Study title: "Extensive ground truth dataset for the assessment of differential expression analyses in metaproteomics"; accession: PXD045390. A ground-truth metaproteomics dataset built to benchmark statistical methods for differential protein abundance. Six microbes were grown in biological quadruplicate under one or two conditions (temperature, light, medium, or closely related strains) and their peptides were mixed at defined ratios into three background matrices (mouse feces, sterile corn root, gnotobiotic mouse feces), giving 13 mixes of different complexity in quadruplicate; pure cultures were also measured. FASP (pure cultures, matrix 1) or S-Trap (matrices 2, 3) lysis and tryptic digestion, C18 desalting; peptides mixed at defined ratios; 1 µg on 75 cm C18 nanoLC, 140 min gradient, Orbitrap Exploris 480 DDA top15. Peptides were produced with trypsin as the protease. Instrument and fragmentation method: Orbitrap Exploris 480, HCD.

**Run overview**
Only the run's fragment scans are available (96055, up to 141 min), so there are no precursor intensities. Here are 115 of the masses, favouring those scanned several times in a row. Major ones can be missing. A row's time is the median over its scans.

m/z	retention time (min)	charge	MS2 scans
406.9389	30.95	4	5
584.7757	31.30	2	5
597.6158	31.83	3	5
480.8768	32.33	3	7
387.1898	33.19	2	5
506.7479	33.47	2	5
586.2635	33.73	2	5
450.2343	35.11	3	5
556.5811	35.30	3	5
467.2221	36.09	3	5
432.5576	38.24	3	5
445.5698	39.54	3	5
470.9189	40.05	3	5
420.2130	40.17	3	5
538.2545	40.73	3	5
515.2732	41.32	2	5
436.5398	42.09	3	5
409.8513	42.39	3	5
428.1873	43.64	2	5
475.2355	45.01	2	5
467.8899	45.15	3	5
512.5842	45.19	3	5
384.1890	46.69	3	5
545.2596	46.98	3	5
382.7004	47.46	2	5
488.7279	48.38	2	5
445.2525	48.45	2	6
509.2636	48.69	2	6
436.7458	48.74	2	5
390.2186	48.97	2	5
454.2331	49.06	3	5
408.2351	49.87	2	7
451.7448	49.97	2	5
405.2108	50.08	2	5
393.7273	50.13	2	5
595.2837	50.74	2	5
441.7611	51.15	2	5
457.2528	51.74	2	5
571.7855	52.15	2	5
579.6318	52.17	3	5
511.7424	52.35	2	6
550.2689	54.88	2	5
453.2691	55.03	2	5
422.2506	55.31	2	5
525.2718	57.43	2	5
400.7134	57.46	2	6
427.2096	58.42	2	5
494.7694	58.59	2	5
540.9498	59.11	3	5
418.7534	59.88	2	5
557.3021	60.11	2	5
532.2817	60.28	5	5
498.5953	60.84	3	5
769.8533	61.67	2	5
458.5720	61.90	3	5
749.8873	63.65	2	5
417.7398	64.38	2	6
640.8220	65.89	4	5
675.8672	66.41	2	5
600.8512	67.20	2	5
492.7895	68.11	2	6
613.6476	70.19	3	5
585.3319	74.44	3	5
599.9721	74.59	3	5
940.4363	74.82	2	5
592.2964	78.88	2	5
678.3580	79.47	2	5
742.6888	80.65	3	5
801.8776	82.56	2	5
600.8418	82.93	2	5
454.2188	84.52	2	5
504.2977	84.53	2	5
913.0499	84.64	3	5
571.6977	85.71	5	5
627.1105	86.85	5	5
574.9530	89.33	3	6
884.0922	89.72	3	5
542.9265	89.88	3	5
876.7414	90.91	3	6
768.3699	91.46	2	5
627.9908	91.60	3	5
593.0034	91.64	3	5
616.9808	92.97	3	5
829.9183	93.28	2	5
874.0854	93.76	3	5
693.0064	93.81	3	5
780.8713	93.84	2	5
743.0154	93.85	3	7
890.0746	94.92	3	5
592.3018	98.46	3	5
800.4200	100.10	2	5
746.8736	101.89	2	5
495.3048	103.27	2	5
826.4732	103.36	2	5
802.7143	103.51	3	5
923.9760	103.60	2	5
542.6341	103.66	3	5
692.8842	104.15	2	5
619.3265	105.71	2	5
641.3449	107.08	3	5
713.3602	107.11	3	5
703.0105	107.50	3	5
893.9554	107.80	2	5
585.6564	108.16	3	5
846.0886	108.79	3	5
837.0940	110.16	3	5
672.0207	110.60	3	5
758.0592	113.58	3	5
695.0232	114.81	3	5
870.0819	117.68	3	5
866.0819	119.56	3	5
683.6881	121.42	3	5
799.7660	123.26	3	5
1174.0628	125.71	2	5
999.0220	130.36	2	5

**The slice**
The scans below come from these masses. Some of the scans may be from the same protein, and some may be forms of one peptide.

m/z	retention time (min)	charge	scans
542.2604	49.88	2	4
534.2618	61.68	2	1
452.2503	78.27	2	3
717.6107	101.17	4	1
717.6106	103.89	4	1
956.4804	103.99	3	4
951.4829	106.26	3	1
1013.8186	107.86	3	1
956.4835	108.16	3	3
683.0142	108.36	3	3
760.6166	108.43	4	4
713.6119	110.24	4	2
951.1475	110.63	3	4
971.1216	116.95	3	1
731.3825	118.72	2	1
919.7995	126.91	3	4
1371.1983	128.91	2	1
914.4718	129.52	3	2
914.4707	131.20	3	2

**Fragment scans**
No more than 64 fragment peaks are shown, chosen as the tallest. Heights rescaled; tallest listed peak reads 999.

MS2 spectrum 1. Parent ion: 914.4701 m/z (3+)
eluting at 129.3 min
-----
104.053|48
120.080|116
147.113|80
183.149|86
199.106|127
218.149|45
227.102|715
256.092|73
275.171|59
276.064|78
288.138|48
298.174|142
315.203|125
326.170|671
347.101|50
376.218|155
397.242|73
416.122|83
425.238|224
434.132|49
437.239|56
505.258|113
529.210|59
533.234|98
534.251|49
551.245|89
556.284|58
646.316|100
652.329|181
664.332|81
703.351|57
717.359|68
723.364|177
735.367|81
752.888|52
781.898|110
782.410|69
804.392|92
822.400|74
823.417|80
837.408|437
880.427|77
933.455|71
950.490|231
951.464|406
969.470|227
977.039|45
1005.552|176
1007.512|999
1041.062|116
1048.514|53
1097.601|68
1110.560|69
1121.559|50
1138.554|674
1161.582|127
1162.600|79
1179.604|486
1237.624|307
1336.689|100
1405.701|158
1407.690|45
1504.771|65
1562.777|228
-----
Candidate sequences: {"TGTAGYIASFPIPEVVMGINAFETGAK": "near certain"}
Protein: Basic membrane lipoprotein (bmpA, Q1MGQ4, Rhizobium johnstonii)
Peak annotations:
1007.512 y10
227.102 internal PE
1138.554 y11
326.170 internal PEV
1179.604 b12
837.408 y8
951.464 b10-H2O
1237.624 y12
950.490 y9
1562.777 y15
969.470 b10
425.238 internal PEVV
652.329 y6
723.364 y7
1405.701 b14
376.218 y4
199.106 internal PE-CO
1161.582 b12-H2O
120.080 Imm-F
505.258 y5
781.898 y15^2
1336.689 y13
646.316 b7-H2O
533.234 b6-H2O
804.392 b9-H2O
551.245 b6
664.332 b7
735.367 b8
147.113 y1
822.400 b9
717.359 b8-H2O
1504.771 b15
275.171 y3
556.284 internal PEVVM
437.239 internal PIPE
1048.514 b11-H2O
104.053 Imm-M
288.138 internal VMG
218.149 y2

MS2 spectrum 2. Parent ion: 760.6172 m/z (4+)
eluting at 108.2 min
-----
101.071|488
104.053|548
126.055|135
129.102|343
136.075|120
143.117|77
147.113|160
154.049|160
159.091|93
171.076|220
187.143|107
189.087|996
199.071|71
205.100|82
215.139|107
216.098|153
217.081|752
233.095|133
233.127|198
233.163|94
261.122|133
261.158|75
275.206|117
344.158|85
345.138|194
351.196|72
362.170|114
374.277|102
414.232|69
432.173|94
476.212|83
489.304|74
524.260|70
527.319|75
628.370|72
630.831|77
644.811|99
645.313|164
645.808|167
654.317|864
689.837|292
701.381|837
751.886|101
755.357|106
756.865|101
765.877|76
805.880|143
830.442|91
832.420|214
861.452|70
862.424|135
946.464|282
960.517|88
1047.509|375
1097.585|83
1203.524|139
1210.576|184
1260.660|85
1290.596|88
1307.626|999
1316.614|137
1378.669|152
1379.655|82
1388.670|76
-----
Candidate sequences: {"SEQSWDGLKDGILTMAPYTNMPDDVKK": "near certain"}
Protein: Basic membrane lipoprotein (bmpA, Q1MGQ4, Rhizobium johnstonii)
Peak annotations:
1307.626 y11
189.087 a2
654.317 y11^2
701.381 y6
217.081 b2
104.053 Imm-M
101.071 Imm-Q
1047.509 y9
129.102 y1-H2O
689.837 y12^2
946.464 y8
832.420 y7
233.127 internal PY-CO
345.138 b3
1210.576 y10
645.808 y11-NH3^2
645.313 y11-H2O^2
147.113 y1
216.098 internal QS
1378.669 y12
805.880 y14^2
1203.524 b11
1316.614 b12
862.424 y15^2
233.095 internal TM
261.122 internal PY
136.075 Imm-Y
275.206 y2
362.170 internal PYT
215.139 internal LT
187.143 internal LT-CO
755.357 y13^2
374.277 y3
756.865 b14-H2O^2
432.173 b4
159.091 Imm-W
1290.596 y11-NH3
344.158 internal PYT-H2O
476.212 internal PYTN
205.100 internal TM-CO
765.877 b14^2
489.304 y4
351.196 y6^2
199.071 b2-H2O
524.260 y9^2
414.232 internal DGLK

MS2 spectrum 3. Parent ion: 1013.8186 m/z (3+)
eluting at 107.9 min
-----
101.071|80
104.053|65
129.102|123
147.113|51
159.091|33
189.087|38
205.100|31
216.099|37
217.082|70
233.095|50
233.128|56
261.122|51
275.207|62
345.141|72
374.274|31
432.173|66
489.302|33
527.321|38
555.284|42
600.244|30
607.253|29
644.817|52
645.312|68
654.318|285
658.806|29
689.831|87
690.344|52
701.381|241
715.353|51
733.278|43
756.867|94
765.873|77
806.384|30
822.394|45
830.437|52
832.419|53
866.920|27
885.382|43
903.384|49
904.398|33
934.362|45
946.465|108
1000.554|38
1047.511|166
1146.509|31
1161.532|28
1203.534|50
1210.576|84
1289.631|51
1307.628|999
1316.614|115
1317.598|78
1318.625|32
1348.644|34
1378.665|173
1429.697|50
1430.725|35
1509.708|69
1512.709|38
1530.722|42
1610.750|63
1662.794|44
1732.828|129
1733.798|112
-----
The same neutral mass as scan 2, in a different charge state and at about the same time. Recurring here: that scan's y7, y8, y9, y10, y11, y11^2, y12 and y12^2.
Candidate sequences: {"SEQSWDGLKDGILTMAPYTNMPDDVKK": "near certain"}
Protein: Basic membrane lipoprotein (bmpA, Q1MGQ4, Rhizobium johnstonii)
Peak annotations:
1307.628 y11
654.318 y11^2
701.381 y6
1378.665 y12
1047.511 y9
1732.828 b16
129.102 y1-H2O
1316.614 b12
946.465 y8
756.867 b14-H2O^2
689.831 y12^2
1210.576 y10
101.071 Imm-Q
765.873 b14^2
345.141 b3
217.082 b2
1509.708 y13
645.312 y11-H2O^2
432.173 b4
104.053 Imm-M
1610.750 y14
275.207 y2
233.128 internal PY-CO
832.419 y7
715.353 b13^2
1289.631 y11-H2O
261.122 internal PY
147.113 y1
1203.534 b11
1429.697 b13
233.095 internal TM
903.384 b8
822.394 b15-H2O^2
733.278 b6
885.382 b8-H2O
189.087 a2
216.099 internal QS
159.091 Imm-W
489.302 y4
374.274 y3
1146.509 b10
205.100 internal TM-CO
600.244 b5-H2O
658.806 b12^2
607.253 internal PYTNM
1161.532 b21-NH3^2
866.920 b16^2

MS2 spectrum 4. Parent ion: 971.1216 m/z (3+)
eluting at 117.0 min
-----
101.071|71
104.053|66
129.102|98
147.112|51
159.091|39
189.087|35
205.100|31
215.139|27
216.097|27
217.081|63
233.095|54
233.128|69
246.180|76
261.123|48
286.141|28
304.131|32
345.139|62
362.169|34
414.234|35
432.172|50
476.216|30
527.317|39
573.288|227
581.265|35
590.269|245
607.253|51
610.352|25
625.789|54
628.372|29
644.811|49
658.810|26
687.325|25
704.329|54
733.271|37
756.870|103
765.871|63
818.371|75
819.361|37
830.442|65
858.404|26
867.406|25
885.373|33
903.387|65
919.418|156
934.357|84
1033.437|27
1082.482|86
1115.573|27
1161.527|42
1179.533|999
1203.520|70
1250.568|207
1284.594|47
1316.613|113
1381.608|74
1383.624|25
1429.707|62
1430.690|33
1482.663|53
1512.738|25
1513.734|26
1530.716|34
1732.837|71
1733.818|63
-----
Compared with scan 3, the neutral mass is about 128.09 Da lighter. Recurring here: scan 3's b8, b11, b12, b12^2, b13, b14^2, b16 and y1. Moved by the same mass: scan 3's y3 to 246.180 (y2 here), y6 to 573.288 (y5 here), y7 to 704.329 (y6 here), y8 to 818.371 (y7 here), y9 to 919.418 (y8 here).
Candidate sequences: {"SEQSWDGLKDGILTMAPYTNMPDDVK": "near certain"}
Protein: Basic membrane lipoprotein (bmpA, Q1MGQ4, Rhizobium johnstonii)
Peak annotations:
1179.533 y10
590.269 y10^2
573.288 y5
1250.568 y11
919.418 y8
1316.613 b12
756.870 b14-H2O^2
129.102 y1-H2O
1082.482 y9
246.180 y2
818.371 y7
1381.608 y12
1732.837 b16
101.071 Imm-Q
1203.520 b11
233.128 internal PY-CO
104.053 Imm-M
903.387 b8
765.871 b14^2
217.081 b2
345.139 b3
1429.707 b13
625.789 y11^2
233.095 internal TM
704.329 y6
1482.663 y13
607.253 internal PYTNM
147.112 y1
432.172 b4
261.123 internal PY
1161.527 y10-H2O
159.091 Imm-W
733.271 b6
581.265 y10-H2O^2
189.087 a2
414.234 internal DGLK
362.169 internal PYT
885.373 b8-H2O
304.131 internal TMA
205.100 internal TM-CO
476.216 internal PYTN
286.141 internal DGL
216.097 internal QS
215.139 internal LT
1513.734 b14-NH3
858.404 b16-NH3^2
658.810 b12^2
1512.738 b14-H2O

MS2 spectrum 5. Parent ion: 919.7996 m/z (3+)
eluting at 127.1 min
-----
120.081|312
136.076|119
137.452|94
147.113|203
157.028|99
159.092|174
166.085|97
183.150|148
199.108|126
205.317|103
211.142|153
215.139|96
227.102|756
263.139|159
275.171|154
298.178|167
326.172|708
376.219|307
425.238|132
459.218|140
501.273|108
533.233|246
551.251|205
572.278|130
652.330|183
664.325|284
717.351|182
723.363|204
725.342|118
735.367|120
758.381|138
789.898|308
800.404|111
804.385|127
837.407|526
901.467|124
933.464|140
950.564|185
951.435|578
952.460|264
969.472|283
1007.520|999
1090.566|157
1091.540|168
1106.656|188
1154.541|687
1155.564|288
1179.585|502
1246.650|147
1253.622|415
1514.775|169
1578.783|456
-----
Compared with scan 1, the neutral mass is about 15.99 Da heavier. The peaks in common include that scan's b12, y1, y3, y4, y6, y7, y8 and y10. Moved by the same mass, divided by the ion's charge: scan 1's y11 to 1154.541, y12 to 1253.622, y15 to 1578.783, y15^2 to 789.898.
Candidate sequences: {"TGTAGYIASFPIPEVVM[Oxidation]GINAFETGAK": "near certain"}
Protein: Basic membrane lipoprotein (bmpA, Q1MGQ4, Rhizobium johnstonii)
Peak annotations:
1007.520 y10
227.102 internal PE
326.172 internal PEV
1154.541 y11
837.407 y8
1179.585 b12
1578.783 y15
1253.622 y12
120.081 Imm-F
789.898 y15^2
376.219 y4
664.325 b7
969.472 b10
533.233 b6-H2O
551.251 b6
723.363 y7
147.113 y1
652.330 y6
717.351 b8-H2O
275.171 y3
933.464 y9-NH3
425.238 internal PEVV
572.278 internal PEVVM[Oxidation]
804.385 b9-H2O
199.108 internal PE-CO
735.367 b8
136.076 Imm-Y

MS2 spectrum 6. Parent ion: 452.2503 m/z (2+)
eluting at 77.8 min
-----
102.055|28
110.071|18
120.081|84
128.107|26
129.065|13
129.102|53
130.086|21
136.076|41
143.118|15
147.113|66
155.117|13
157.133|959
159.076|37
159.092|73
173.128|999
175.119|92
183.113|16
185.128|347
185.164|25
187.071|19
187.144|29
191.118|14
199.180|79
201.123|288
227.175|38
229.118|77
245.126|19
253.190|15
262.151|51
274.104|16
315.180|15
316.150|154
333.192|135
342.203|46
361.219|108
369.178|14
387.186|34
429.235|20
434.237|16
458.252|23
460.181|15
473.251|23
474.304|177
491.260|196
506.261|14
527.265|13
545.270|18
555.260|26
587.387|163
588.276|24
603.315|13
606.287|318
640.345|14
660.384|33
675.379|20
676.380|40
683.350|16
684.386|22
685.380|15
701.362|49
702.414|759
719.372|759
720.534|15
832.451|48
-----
Candidate sequences: {"ALLDGTWK": "near certain"}
Protein: Basic membrane lipoprotein (bmpA, Q1MGQ4, Rhizobium johnstonii)
Peak annotations:
157.133 a2
719.372 y6
185.128 b2
606.287 y5
201.123 internal LD-CO
491.260 y4
333.192 y2
199.180 internal LL-CO
229.118 internal LD
159.092 Imm-W
147.113 y1
129.102 y1-H2O
701.362 y6-H2O
832.451 y7
342.203 internal LLD
227.175 internal LL
159.076 internal GT
387.186 internal LDGT
588.276 y5-H2O
473.251 y4-H2O
130.086 y1-NH3
274.104 internal DGT
434.237 y3
315.180 y2-H2O
460.181 internal DGTW

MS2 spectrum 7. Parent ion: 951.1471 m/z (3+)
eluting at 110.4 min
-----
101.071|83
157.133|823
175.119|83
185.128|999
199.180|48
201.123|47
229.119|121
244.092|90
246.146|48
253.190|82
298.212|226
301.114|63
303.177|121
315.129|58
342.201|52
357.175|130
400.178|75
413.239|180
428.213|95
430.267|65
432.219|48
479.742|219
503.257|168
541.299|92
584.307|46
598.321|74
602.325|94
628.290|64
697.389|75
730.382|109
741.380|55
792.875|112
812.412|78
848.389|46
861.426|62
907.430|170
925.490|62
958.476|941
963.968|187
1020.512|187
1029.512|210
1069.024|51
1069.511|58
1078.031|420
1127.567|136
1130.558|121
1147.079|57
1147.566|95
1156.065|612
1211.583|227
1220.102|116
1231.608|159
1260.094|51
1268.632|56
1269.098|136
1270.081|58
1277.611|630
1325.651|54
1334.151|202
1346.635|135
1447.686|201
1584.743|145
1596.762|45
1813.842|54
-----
Candidate sequences: {"ALIDQGVDILTQHTDTTAPMQVAEQR": "near certain"}
Protein: Basic membrane lipoprotein (bmpA, Q1MGQ4, Rhizobium johnstonii)
Peak annotations:
185.128 b2
958.476 y8
157.133 a2
1277.611 y23^2
1156.065 y21^2
1078.031 y19^2
1211.583 y22-NH3^2
298.212 b3
479.742 y8^2
1029.512 y9
1334.151 y24^2
1447.686 y13
963.968 y17^2
1020.512 y18^2
413.239 b4
907.430 y16^2
503.257 y4
1231.608 y11
1584.743 y14
1269.098 y23-NH3^2
1127.567 y20^2
1346.635 y12
357.175 internal IDQ
1130.558 y10
303.177 y2
229.119 internal ID
1220.102 y22^2
792.875 y14^2
730.382 y6
428.213 internal QVAE
1147.566 y21-NH3^2
602.325 y5
541.299 b5
244.092 internal DQ
101.071 Imm-Q
175.119 y1
812.412 b8
697.389 b7
598.321 b6
301.114 internal DQG
925.490 b9
861.426 y7
1069.511 y19-NH3^2
1325.651 y24-NH3^2
1813.842 y16
342.201 internal LID
1069.024 y19-H2O^2
432.219 y3
201.123 internal ID-CO
848.389 y15-NH3^2

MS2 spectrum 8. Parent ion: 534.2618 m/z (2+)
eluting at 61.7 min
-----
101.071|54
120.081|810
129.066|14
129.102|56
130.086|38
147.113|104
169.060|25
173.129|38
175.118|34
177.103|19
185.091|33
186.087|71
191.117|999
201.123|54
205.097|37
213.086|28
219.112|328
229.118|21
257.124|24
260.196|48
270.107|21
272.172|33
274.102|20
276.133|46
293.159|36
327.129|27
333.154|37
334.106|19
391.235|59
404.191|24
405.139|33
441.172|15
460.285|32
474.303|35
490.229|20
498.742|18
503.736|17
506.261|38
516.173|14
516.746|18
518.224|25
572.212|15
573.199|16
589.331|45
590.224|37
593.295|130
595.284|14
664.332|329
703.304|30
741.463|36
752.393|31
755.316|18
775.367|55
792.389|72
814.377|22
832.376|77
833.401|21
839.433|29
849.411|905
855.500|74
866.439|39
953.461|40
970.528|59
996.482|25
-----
Candidate sequences: {"AFGQASDMIK": "near certain"}
Protein: Basic membrane lipoprotein (bmpA, Q1MGQ4, Rhizobium johnstonii)
Peak annotations:
191.117 a2
849.411 y8
120.081 Imm-F
664.332 y6
219.112 b2
593.295 y5
147.113 y1
792.389 y7
186.087 internal GQ
391.235 y3
129.102 y1-H2O
775.367 y7-NH3
101.071 Imm-Q
260.196 y2
276.133 b3
506.261 y4
130.086 y1-NH3
333.154 internal FGQ
205.097 internal FG
405.139 internal ASDM
996.482 y9
404.191 b4
257.124 internal GQA
274.102 internal ASD
490.229 y9-NH3^2
177.103 internal FG-CO
334.106 internal SDM
498.742 y9^2
Looks chimeric with: LSNYDLVSR (2+, m/z 533.78): y1 175.118, b2 201.123, y4 474.303, y5 589.331, y6 752.393, y7 866.439, y8 953.461

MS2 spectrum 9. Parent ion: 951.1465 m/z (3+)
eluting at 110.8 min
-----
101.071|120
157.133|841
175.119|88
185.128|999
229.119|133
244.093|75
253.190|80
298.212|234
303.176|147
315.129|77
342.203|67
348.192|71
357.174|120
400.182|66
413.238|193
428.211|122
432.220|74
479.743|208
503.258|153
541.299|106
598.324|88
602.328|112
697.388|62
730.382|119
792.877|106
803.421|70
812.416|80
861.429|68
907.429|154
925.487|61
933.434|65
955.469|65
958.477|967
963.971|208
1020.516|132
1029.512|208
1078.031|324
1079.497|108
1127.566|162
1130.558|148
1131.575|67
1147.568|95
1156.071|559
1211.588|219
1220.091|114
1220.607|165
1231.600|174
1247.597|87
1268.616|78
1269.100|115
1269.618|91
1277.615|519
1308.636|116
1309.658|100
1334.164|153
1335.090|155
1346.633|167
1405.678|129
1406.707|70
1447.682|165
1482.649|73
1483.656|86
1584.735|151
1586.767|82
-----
Same precursor as scan 7 and at about the same time. The peaks in common include that scan's y17^2, y18^2, y19^2, y20^2, y21^2, y22^2, y23^2 and y24^2.
Candidate sequences: {"ALIDQGVDILTQHTDTTAPMQVAEQR": "near certain"}
Protein: Basic membrane lipoprotein (bmpA, Q1MGQ4, Rhizobium johnstonii)
Peak annotations:
185.128 b2
958.477 y8
157.133 a2
1156.071 y21^2
1277.615 y23^2
1078.031 y19^2
298.212 b3
1211.588 y22-NH3^2
479.743 y8^2
1029.512 y9
963.971 y17^2
413.238 b4
1231.600 y11
1346.633 y12
1447.682 y13
1127.566 y20^2
907.429 y16^2
1334.164 y24^2
503.258 y4
1584.735 y14
1130.558 y10
303.176 y2
229.119 internal ID
1020.516 y18^2
428.211 internal QVAE
357.174 internal IDQ
101.071 Imm-Q
730.382 y6
1269.100 y23-NH3^2
1220.091 y22^2
602.328 y5
792.877 y14^2
541.299 b5
1147.568 y21-NH3^2
175.119 y1
598.324 b6
812.416 b8
1268.616 y23-H2O^2
244.093 internal DQ
432.220 y3
861.429 y7
342.203 internal LID
400.182 internal DQGV
955.469 y17-NH3^2
697.388 b7
925.487 b9

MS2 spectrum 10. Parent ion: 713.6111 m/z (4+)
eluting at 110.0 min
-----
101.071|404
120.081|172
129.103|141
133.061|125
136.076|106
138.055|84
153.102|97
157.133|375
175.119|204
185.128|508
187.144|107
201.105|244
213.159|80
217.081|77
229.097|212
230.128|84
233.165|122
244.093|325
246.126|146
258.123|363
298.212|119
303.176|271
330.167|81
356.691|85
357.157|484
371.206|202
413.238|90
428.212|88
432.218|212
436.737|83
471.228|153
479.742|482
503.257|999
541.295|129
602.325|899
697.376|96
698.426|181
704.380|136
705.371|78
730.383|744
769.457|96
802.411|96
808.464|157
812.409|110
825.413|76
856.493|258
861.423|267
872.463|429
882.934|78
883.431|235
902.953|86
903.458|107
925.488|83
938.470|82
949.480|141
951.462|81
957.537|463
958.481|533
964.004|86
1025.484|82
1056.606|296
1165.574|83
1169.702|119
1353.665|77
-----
Same neutral mass as scan 9, in a different charge state. Recurring here: that scan's y2, y3, y4, y5, y6, y7, y8 and y8^2.
Candidate sequences: {"ALIDQGVDILTQHTDTTAPMQVAEQR": "near certain"}
Protein: Basic membrane lipoprotein (bmpA, Q1MGQ4, Rhizobium johnstonii)
Peak annotations:
503.257 y4
602.325 y5
730.383 y6
958.481 y8
185.128 b2
357.157 internal PMQ
479.742 y8^2
101.071 Imm-Q
157.133 a2
244.093 internal DQ
303.176 y2
861.423 y7
432.218 y3
175.119 y1
471.228 y8-NH3^2
541.295 b5
298.212 b3
812.409 b8
903.458 b17-H2O^2 13C
413.238 b4
428.212 internal QVAE
902.953 b17-H2O^2
356.691 y6-H2O^2
925.488 b9
938.470 b18-H2O^2
217.081 internal TD
Looks chimeric with: WAIVTSAPIELAR (2+, m/z 713.91): b2 258.123, b3 371.206, y7 769.457, y9 957.537, y10 1056.606

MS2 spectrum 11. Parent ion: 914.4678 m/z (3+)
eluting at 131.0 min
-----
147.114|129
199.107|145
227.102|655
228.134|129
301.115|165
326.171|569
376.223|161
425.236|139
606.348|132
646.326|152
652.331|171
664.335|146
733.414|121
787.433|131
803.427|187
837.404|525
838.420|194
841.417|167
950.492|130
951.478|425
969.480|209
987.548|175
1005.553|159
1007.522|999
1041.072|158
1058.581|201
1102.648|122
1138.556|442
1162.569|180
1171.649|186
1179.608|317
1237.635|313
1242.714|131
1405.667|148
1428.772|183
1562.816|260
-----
Same precursor as scan 1, but 2 min later. The peaks in common include that scan's y1, y4, y6, y8, y9, y10, y11 and y12.
Candidate sequences: {"TGTAGYIASFPIPEVVMGINAFETGAK": "very likely"}
Protein: Basic membrane lipoprotein (bmpA, Q1MGQ4, Rhizobium johnstonii)
Peak annotations:
1007.522 y10
227.102 internal PE
326.171 internal PEV
837.404 y8
1138.556 y11
951.478 y18-H2O^2
1179.608 b12
1237.635 y12
1562.816 y15
969.480 b10
652.331 y6
376.223 y4
646.326 b7-H2O
664.335 b7
950.492 y9
228.134 internal IN
147.114 y1
Looks chimeric with: DGGAVGEALAALAEIAQSGK (2+, m/z 914.48): b4 301.115, y8 803.427, y10 987.548, y13 1242.714, y15 1428.772

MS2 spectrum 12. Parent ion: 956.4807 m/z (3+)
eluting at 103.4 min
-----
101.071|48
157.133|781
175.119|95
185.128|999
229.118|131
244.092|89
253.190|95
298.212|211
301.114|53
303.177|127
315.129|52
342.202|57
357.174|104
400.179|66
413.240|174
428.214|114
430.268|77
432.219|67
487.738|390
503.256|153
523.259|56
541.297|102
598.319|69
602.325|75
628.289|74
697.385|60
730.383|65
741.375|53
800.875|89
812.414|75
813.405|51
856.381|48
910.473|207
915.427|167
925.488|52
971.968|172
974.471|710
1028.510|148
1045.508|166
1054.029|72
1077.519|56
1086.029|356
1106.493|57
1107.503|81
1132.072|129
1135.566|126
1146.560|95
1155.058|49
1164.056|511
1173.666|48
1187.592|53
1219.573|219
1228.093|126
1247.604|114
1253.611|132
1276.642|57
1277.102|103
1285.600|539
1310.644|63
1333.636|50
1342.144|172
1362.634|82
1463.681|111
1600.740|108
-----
Against scan 7, the neutral mass is about 16.00 Da heavier. Shared peaks include that scan's b8, b9, y1, y2, y3, y4, y5 and y6. Moved by the same mass, divided by the ion's charge: that scan's y8 to 974.471, y8^2 to 487.738, y9 to 1045.508, y10 to 1146.560, y11 to 1247.604.
Candidate sequences: {"ALIDQGVDILTQHTDTTAPM[Oxidation]QVAEQR": "near certain"}
Protein: Basic membrane lipoprotein (bmpA, Q1MGQ4, Rhizobium johnstonii)
Peak annotations:
185.128 b2
157.133 a2
974.471 y8
1285.600 y23^2
1164.056 y21^2
487.738 y8^2
1086.029 y19^2
1219.573 y22-NH3^2
298.212 b3
910.473 y8-CH4SO
413.240 b4
1342.144 y24^2
971.968 y17^2
915.427 y16^2
1045.508 y9
503.256 y4
1028.510 y18^2
1253.611 y23-CH4SO^2
229.118 internal ID
1132.072 y21-CH4SO^2
303.177 y2
1228.093 y22^2
1135.566 y20^2
428.214 internal QVAE
1247.604 y11
1463.681 y13
1600.740 y14
357.174 internal IDQ
1277.102 y23-NH3^2
541.297 b5
1146.560 y10
175.119 y1
244.092 internal DQ
800.875 y14^2
1362.634 y12
602.325 y5
812.414 b8
1054.029 y19-CH4SO^2
598.319 b6
432.219 y3
730.383 y6
697.385 b7
342.202 internal LID
1077.519 y19-NH3^2
523.259 y9^2
301.114 internal DQG
925.488 b9
1333.636 y24-NH3^2
1155.058 y21-H2O^2
856.381 y15-NH3^2
101.071 Imm-Q

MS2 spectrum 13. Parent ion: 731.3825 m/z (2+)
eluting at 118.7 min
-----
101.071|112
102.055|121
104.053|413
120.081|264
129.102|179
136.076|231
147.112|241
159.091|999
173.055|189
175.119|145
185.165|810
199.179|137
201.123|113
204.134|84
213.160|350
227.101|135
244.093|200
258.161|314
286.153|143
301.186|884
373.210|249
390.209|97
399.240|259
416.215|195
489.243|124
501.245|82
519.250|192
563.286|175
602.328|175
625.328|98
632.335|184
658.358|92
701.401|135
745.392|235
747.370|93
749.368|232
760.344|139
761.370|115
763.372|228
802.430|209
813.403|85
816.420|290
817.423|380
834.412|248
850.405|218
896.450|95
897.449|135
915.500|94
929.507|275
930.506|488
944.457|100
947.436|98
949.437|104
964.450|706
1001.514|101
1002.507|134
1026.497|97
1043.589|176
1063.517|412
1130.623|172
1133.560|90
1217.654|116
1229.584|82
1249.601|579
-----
Candidate sequences: {"VIWVNTWFDPGK": "near certain"}
Protein: Basic membrane lipoprotein (bmpA, Q1MGQ4, Rhizobium johnstonii)
Peak annotations:
159.091 Imm-W
301.186 y3
185.165 a2
964.450 y8
1249.601 y10
1063.517 y9
213.160 b2
258.161 internal WV-CO
120.081 Imm-F
399.240 b3
147.112 y1
749.368 y6
850.405 y7
416.215 y4
129.102 y1-H2O
563.286 y5
286.153 internal WV
947.436 y8-NH3
204.134 y2
501.245 internal WVNT
Looks chimeric with: DGASSLLDVLDAQR (2+, m/z 730.37): b2 173.055, y1 175.119, b3 244.093, y4 489.243, y5 602.328, y7 816.420, y8 929.507

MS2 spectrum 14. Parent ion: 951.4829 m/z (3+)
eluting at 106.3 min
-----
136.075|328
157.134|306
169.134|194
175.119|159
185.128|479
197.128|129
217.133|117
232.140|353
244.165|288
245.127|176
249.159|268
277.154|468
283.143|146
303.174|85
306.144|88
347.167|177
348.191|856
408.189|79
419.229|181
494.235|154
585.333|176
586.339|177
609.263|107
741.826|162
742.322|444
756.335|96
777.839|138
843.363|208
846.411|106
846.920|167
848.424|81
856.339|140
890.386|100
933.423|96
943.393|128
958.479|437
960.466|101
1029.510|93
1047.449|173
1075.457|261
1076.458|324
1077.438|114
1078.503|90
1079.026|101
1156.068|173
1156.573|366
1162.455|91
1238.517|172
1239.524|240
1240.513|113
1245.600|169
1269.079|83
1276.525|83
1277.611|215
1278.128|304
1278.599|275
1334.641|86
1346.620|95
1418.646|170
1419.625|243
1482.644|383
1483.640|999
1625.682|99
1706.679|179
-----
Candidate sequences: {"ALIDQGVDILTQHTDTTAPMQVAEQR via the M+1 peak": "likely"}
Protein: Basic membrane lipoprotein (bmpA, Q1MGQ4, Rhizobium johnstonii), if the peptide is right
Peak annotations:
185.128 b2
958.479 y8
1156.573 y21^2 13C
157.134 a2
1277.611 y23^2
1156.068 y21^2
175.119 y1
1346.620 y12
1029.510 y9
303.174 y2

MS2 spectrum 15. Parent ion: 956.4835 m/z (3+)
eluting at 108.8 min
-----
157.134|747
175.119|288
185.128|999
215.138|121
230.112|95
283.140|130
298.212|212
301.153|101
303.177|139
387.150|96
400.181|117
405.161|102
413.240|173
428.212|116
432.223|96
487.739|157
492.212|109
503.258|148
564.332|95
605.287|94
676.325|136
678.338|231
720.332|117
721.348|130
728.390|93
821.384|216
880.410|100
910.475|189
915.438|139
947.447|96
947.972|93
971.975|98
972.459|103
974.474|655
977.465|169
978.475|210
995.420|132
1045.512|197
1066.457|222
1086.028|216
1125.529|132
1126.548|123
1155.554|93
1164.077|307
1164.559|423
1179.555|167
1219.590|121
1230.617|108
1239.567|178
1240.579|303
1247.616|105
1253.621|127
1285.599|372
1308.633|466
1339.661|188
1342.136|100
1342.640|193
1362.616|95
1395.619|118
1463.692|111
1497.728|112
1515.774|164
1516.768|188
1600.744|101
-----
The same precursor as scan 12, but 5 min later. The peaks in common include that scan's y13, y14, y16^2, y17^2, y19^2, y21^2, y23^2 and y24^2.
Candidate sequences: {"ALIDQGVDILTQHTDTTAPM[Oxidation]QVAEQR": "near certain"}
Protein: Basic membrane lipoprotein (bmpA, Q1MGQ4, Rhizobium johnstonii)
Peak annotations:
185.128 b2
157.134 a2
974.474 y8
1285.599 y23^2
1164.077 y21^2
175.119 y1
1086.028 y19^2
298.212 b3
1045.512 y9
1342.640 y24^2 13C
910.475 y8-CH4SO
413.240 b4
487.739 y8^2
503.258 y4
915.438 y16^2
303.177 y2
1253.621 y23-CH4SO^2
1126.548 y20-H2O^2
1219.590 y22-NH3^2
215.138 internal LT
400.181 internal DQGV
428.212 internal QVAE
1463.692 y13
1247.616 y11
1600.744 y14
1342.136 y24^2
971.975 y17^2
432.223 y3
1362.616 y12
230.112 internal TQ
1155.554 y21-NH3^2

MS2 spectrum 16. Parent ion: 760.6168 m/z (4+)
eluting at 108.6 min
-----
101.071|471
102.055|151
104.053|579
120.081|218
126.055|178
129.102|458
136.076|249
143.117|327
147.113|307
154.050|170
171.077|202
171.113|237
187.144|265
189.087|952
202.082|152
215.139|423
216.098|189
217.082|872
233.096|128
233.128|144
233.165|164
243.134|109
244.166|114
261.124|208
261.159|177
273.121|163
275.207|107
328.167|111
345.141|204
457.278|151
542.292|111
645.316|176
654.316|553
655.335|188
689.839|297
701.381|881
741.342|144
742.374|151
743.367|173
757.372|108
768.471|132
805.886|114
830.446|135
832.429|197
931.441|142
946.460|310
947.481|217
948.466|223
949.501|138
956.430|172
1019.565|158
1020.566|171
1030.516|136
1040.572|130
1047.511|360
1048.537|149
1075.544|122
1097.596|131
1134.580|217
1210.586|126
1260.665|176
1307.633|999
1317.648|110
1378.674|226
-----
Same precursor as scan 2 and at about the same time. Shared peaks include scan 2's y8, y9, y10, y11, y11^2, y12, y12^2 and y14^2.
Candidate sequences: {"SEQSWDGLKDGILTMAPYTNMPDDVKK": "near certain"}
Protein: Basic membrane lipoprotein (bmpA, Q1MGQ4, Rhizobium johnstonii)
Peak annotations:
1307.633 y11
189.087 a2
701.381 y6
217.082 b2
104.053 Imm-M
654.316 y11^2
101.071 Imm-Q
129.102 y1-H2O
215.139 internal LT
1047.511 y9
143.117 internal GL-CO
946.460 y8
147.113 y1
689.839 y12^2
187.144 internal LT-CO
136.076 Imm-Y
171.113 internal GL
1378.674 y12
947.481 y17^2
261.124 internal PY
345.141 b3
832.429 y7
216.098 internal QS
645.316 y11-H2O^2
102.055 Imm-E
233.128 internal PY-CO
233.096 internal TM
1210.586 y10
805.886 y14^2
757.372 b14-NH3^2
275.207 y2

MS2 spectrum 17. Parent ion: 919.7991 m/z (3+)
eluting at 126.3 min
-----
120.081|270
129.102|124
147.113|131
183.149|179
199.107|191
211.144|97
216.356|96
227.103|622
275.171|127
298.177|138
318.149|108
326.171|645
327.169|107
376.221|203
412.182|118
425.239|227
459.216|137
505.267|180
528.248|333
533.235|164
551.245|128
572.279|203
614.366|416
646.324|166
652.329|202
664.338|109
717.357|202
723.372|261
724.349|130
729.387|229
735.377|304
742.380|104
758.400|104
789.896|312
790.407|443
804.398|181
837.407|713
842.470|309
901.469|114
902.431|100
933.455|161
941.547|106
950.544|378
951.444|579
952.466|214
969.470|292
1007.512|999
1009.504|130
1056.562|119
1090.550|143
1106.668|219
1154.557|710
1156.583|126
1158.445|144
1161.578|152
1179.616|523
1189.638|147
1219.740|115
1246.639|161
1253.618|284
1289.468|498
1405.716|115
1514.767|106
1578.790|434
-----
The same precursor as scan 5. Shared peaks include scan 5's y6, y7, y8, y10, y11, y12, y15 and y15^2.
Candidate sequences: {"TGTAGYIASFPIPEVVM[Oxidation]GINAFETGAK": "near certain"}
Protein: Basic membrane lipoprotein (bmpA, Q1MGQ4, Rhizobium johnstonii)
Peak annotations:
1007.512 y10
837.407 y8
1154.557 y11
326.171 internal PEV
227.103 internal PE
951.444 b10-H2O
1179.616 b12
1578.790 y15
789.896 y15^2
735.377 b8
969.470 b10
1253.618 y12
120.081 Imm-F
723.372 y7
425.239 internal PEVV
572.279 internal PEVVM[Oxidation]
376.221 y4
717.357 b8-H2O
652.329 y6
199.107 internal PE-CO
804.398 b9-H2O
505.267 y5
183.149 internal PI-CO
646.324 b7-H2O
533.235 b6-H2O
933.455 y9-NH3
1161.578 b12-H2O
147.113 y1
551.245 b6
275.171 y3
129.102 y1-H2O
1405.716 b14
664.338 b7
318.149 y6-NH3^2
211.144 internal PI

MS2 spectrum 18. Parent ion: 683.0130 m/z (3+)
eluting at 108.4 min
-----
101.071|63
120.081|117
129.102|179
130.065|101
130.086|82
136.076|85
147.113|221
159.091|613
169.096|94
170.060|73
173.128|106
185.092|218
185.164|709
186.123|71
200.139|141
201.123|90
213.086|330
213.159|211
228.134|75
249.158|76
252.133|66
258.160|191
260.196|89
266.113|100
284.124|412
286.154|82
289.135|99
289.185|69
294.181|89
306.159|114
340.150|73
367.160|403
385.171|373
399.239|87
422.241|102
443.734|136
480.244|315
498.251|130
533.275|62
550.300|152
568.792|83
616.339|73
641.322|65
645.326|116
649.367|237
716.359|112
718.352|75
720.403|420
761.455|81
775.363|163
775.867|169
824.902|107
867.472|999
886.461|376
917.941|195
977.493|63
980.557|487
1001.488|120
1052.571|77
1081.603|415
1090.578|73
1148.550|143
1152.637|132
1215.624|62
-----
Relative to scan 13, the neutral mass is about 585.27 Da heavier. Recurring here: that scan's b2, b3 and y1. Shifted by that mass: that scan's y3 to 886.461 (y9 here), y4 to 1001.488 (y10 here), y5 to 1148.550 (y11 here).
Candidate sequences: {"VIWVNTWFDPGKEADAAK": "near certain"}
Protein: Basic membrane lipoprotein (bmpA, Q1MGQ4, Rhizobium johnstonii)
Peak annotations:
185.164 a2
159.091 Imm-W
886.461 y9
147.113 y1
213.159 b2
917.941 y16^2
129.102 y1-H2O
775.867 y14^2 13C
775.363 y14^2
1148.550 y11
200.139 y2-H2O
443.734 y9^2
1001.488 y10
120.081 Imm-F
824.902 y15^2
201.123 y2-NH3
399.239 b3
130.086 y1-NH3
718.352 y13^2
289.185 y3
Looks chimeric with: DPATLFAVQQFK (2+, m/z 682.87): b2 213.086, b3 284.124, y2 294.181, b4 385.171, y3 422.241, b5 498.251, y4 550.300, b6 645.326, y5 649.367, b7 716.359, y6 720.403, y7 867.472, y8 980.557, y9 1081.603, y10 1152.637

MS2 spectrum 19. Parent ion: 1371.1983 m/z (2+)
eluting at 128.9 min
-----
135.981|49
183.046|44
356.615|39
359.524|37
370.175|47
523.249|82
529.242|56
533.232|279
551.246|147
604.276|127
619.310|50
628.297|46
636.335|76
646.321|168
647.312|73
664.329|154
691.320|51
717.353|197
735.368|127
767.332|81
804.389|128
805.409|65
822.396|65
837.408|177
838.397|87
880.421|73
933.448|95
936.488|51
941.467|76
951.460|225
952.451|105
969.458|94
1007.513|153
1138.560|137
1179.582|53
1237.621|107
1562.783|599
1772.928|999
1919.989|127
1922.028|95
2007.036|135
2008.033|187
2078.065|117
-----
Same neutral mass as scan 11, in a different charge state, but 2 min earlier. Shared peaks include that scan's b7, b10, y8, y10, y11, y12 and y15.
Candidate sequences: {"TGTAGYIASFPIPEVVMGINAFETGAK": "very likely"}
Protein: Basic membrane lipoprotein (bmpA, Q1MGQ4, Rhizobium johnstonii)
Peak annotations:
1772.928 y17
1562.783 y15
533.232 b6-H2O
951.460 b10-H2O
717.353 b8-H2O
2008.033 y19 13C
837.408 y8
646.321 b7-H2O
664.329 b7
1007.513 y10
551.246 b6
1138.560 y11
2007.036 y19
804.389 b9-H2O
735.368 b8
1919.989 y18
2078.065 y20
1237.621 y12
969.458 b10
523.249 a6
941.467 a10
636.335 a7
822.396 b9
370.175 b5-H2O

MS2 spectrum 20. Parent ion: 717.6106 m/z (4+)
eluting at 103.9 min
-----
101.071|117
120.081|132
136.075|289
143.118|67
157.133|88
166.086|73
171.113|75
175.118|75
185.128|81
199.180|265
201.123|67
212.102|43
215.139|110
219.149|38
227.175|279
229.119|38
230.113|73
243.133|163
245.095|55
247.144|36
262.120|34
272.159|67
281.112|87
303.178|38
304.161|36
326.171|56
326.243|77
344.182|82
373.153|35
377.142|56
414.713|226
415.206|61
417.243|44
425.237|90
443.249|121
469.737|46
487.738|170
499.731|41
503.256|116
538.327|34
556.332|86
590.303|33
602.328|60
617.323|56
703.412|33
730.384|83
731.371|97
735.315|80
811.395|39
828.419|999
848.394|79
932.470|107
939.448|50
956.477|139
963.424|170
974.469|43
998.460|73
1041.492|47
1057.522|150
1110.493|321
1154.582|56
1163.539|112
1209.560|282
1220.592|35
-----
The same neutral mass as scan 12, in a different charge state. Shared peaks include scan 12's b2, y1, y2, y4, y5, y6, y8 and y8^2.
Candidate sequences: {"ALIDQGVDILTQHTDTTAPM[Oxidation]QVAEQR": "very likely"}
Protein: Basic membrane lipoprotein (bmpA, Q1MGQ4, Rhizobium johnstonii)
Peak annotations:
487.738 y8^2
101.071 Imm-Q
503.256 y4
157.133 a2
730.384 y6
185.128 b2
175.118 y1
602.328 y5
974.469 y8
303.178 y2
Looks chimeric with: IETVIFNDYTQPNEALER (3+, m/z 718.02): b2 243.133, y2 304.161, b3 344.182, y3 417.243, b4 443.249, b5 556.332, y5 617.323, y6 731.371, y7 828.419, b8 932.470, y8 956.477, y9 1057.522, y10 1220.592

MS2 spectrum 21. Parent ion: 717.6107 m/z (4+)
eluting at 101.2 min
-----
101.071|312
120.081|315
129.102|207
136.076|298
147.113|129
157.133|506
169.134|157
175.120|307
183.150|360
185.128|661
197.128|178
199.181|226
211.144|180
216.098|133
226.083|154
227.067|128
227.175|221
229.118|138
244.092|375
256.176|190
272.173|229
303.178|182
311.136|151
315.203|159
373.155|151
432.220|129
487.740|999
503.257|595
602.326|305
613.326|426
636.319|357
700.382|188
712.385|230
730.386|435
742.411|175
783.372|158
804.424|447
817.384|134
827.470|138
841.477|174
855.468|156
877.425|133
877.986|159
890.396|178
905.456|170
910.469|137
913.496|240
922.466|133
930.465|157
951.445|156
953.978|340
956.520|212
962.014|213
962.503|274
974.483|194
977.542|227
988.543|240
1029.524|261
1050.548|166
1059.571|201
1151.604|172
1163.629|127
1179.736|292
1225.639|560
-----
Same precursor as scan 20, but 3 min earlier. Shared peaks include that scan's b2, y1, y2, y4, y5, y6, y8 and y8^2.
Candidate sequences: {"ALIDQGVDILTQHTDTTAPM[Oxidation]QVAEQR": "very likely"}
Protein: Basic membrane lipoprotein (bmpA, Q1MGQ4, Rhizobium johnstonii)
Peak annotations:
487.740 y8^2
185.128 b2
503.257 y4
157.133 a2
730.386 y6
101.071 Imm-Q
175.120 y1
602.326 y5
974.483 y8
303.178 y2
373.155 internal PM[Oxidation]Q
910.469 y8-CH4SO
877.425 y7
432.220 y3

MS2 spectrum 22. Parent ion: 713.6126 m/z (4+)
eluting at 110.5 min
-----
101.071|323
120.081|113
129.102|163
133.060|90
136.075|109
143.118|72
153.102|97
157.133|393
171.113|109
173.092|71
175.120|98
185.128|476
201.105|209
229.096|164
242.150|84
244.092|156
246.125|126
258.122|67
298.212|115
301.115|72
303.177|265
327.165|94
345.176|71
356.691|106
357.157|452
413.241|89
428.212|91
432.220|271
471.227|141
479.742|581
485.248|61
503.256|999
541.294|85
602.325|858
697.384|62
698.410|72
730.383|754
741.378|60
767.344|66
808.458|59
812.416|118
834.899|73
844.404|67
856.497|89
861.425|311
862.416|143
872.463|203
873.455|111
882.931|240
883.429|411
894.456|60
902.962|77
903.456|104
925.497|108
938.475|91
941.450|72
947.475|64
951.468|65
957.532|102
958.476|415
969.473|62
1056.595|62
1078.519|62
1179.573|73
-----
Same neutral mass as scan 7, in a different charge state and at about the same time. Recurring here: scan 7's y2, y3, y4, y5, y6, y7, y8 and y8^2.
Candidate sequences: {"ALIDQGVDILTQHTDTTAPMQVAEQR": "near certain"}
Protein: Basic membrane lipoprotein (bmpA, Q1MGQ4, Rhizobium johnstonii)
Peak annotations:
503.256 y4
602.325 y5
730.383 y6
479.742 y8^2
185.128 b2
357.157 internal PMQ
958.476 y8
157.133 a2
101.071 Imm-Q
861.425 y7
432.220 y3
303.177 y2
244.092 internal DQ
471.227 y8-NH3^2
812.416 b8
298.212 b3
171.113 internal VA
925.497 b9
356.691 y6-H2O^2
903.456 b17-NH3^2
175.120 y1
428.212 internal QVAE
938.475 b18-H2O^2
413.241 b4
541.294 b5
902.962 b17-H2O^2
941.450 y8-NH3
143.118 internal VA-CO
301.115 internal DQG
173.092 internal TA
844.404 y7-NH3
947.475 b18^2
697.384 b7
485.248 y4-H2O

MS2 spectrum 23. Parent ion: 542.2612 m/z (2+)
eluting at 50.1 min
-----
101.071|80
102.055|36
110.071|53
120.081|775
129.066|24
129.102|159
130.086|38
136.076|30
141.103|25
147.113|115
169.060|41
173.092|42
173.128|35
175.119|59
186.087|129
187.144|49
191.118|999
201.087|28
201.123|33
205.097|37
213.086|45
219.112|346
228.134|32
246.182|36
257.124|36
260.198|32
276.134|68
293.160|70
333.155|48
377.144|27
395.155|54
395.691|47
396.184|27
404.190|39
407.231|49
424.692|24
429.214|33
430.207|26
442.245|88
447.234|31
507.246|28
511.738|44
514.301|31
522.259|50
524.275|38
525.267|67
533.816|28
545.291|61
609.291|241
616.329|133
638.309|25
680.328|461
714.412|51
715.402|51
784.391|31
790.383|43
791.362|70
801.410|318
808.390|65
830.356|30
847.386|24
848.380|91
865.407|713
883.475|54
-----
Relative to scan 8, the neutral mass is about 16.00 Da heavier. The peaks in common include scan 8's b2, b3, b4, y1 and y2. Shifted by that mass: scan 8's y3 to 407.231, y4 to 522.259, y5 to 609.291, y6 to 680.328, y7 to 808.390.
Candidate sequences: {"AFGQASDM[Oxidation]IK": "near certain"}
Protein: Basic membrane lipoprotein (bmpA, Q1MGQ4, Rhizobium johnstonii)
Peak annotations:
191.118 a2
120.081 Imm-F
865.407 y8
680.328 y6
219.112 b2
801.410 y8-CH4SO
609.291 y5
129.102 y1-H2O
616.329 y6-CH4SO
186.087 internal GQ
147.113 y1
848.380 y8-NH3
101.071 Imm-Q
791.362 y7-NH3
276.134 b3
808.390 y7
545.291 y5-CH4SO
522.259 y4
407.231 y3
333.155 internal FGQ
395.691 y7-H2O^2
790.383 y7-H2O
404.190 b4
130.086 y1-NH3
205.097 internal FG
257.124 internal GQA
260.198 y2
396.184 y7-NH3^2
424.692 y8-NH3^2

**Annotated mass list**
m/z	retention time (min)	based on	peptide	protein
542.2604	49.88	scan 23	AFGQASDM[Oxidation]IK	bmpA
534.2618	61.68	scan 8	AFGQASDMIK	bmpA
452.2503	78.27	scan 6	ALLDGTWK	bmpA
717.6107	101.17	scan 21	ALIDQGVDILTQHTDTTAPM[Oxidation]QVAEQR	bmpA
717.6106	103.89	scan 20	ALIDQGVDILTQHTDTTAPM[Oxidation]QVAEQR	bmpA
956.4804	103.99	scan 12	ALIDQGVDILTQHTDTTAPM[Oxidation]QVAEQR	bmpA
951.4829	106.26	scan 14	ALIDQGVDILTQHTDTTAPMQVAEQR via the M+1 peak (uncertain)	bmpA, if the peptide is right
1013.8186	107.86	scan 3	SEQSWDGLKDGILTMAPYTNMPDDVKK	bmpA
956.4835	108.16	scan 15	ALIDQGVDILTQHTDTTAPM[Oxidation]QVAEQR	bmpA
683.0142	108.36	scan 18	VIWVNTWFDPGKEADAAK	bmpA
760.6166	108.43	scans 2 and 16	SEQSWDGLKDGILTMAPYTNMPDDVKK	bmpA
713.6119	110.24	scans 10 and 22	ALIDQGVDILTQHTDTTAPMQVAEQR	bmpA
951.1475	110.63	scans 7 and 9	ALIDQGVDILTQHTDTTAPMQVAEQR	bmpA
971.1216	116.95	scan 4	SEQSWDGLKDGILTMAPYTNMPDDVK	bmpA
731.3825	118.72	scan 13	VIWVNTWFDPGK	bmpA
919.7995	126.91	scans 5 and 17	TGTAGYIASFPIPEVVM[Oxidation]GINAFETGAK	bmpA
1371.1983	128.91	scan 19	TGTAGYIASFPIPEVVMGINAFETGAK	bmpA
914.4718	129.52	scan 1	TGTAGYIASFPIPEVVMGINAFETGAK	bmpA
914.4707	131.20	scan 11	TGTAGYIASFPIPEVVMGINAFETGAK	bmpA

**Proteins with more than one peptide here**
- Scans 1, 2, 3, 4, 5, 6, 7, 8, 9, 10, 11, 12, 13, 15, 16, 17, 18, 19, 20, 21, 22 and 23: 8 peptides of Basic membrane lipoprotein (bmpA, Q1MGQ4, Rhizobium johnstonii). These scans cover residues 150-176, 186-229, 233-242 and 266-300 of its 358 residues. Scan 14 may belong here too.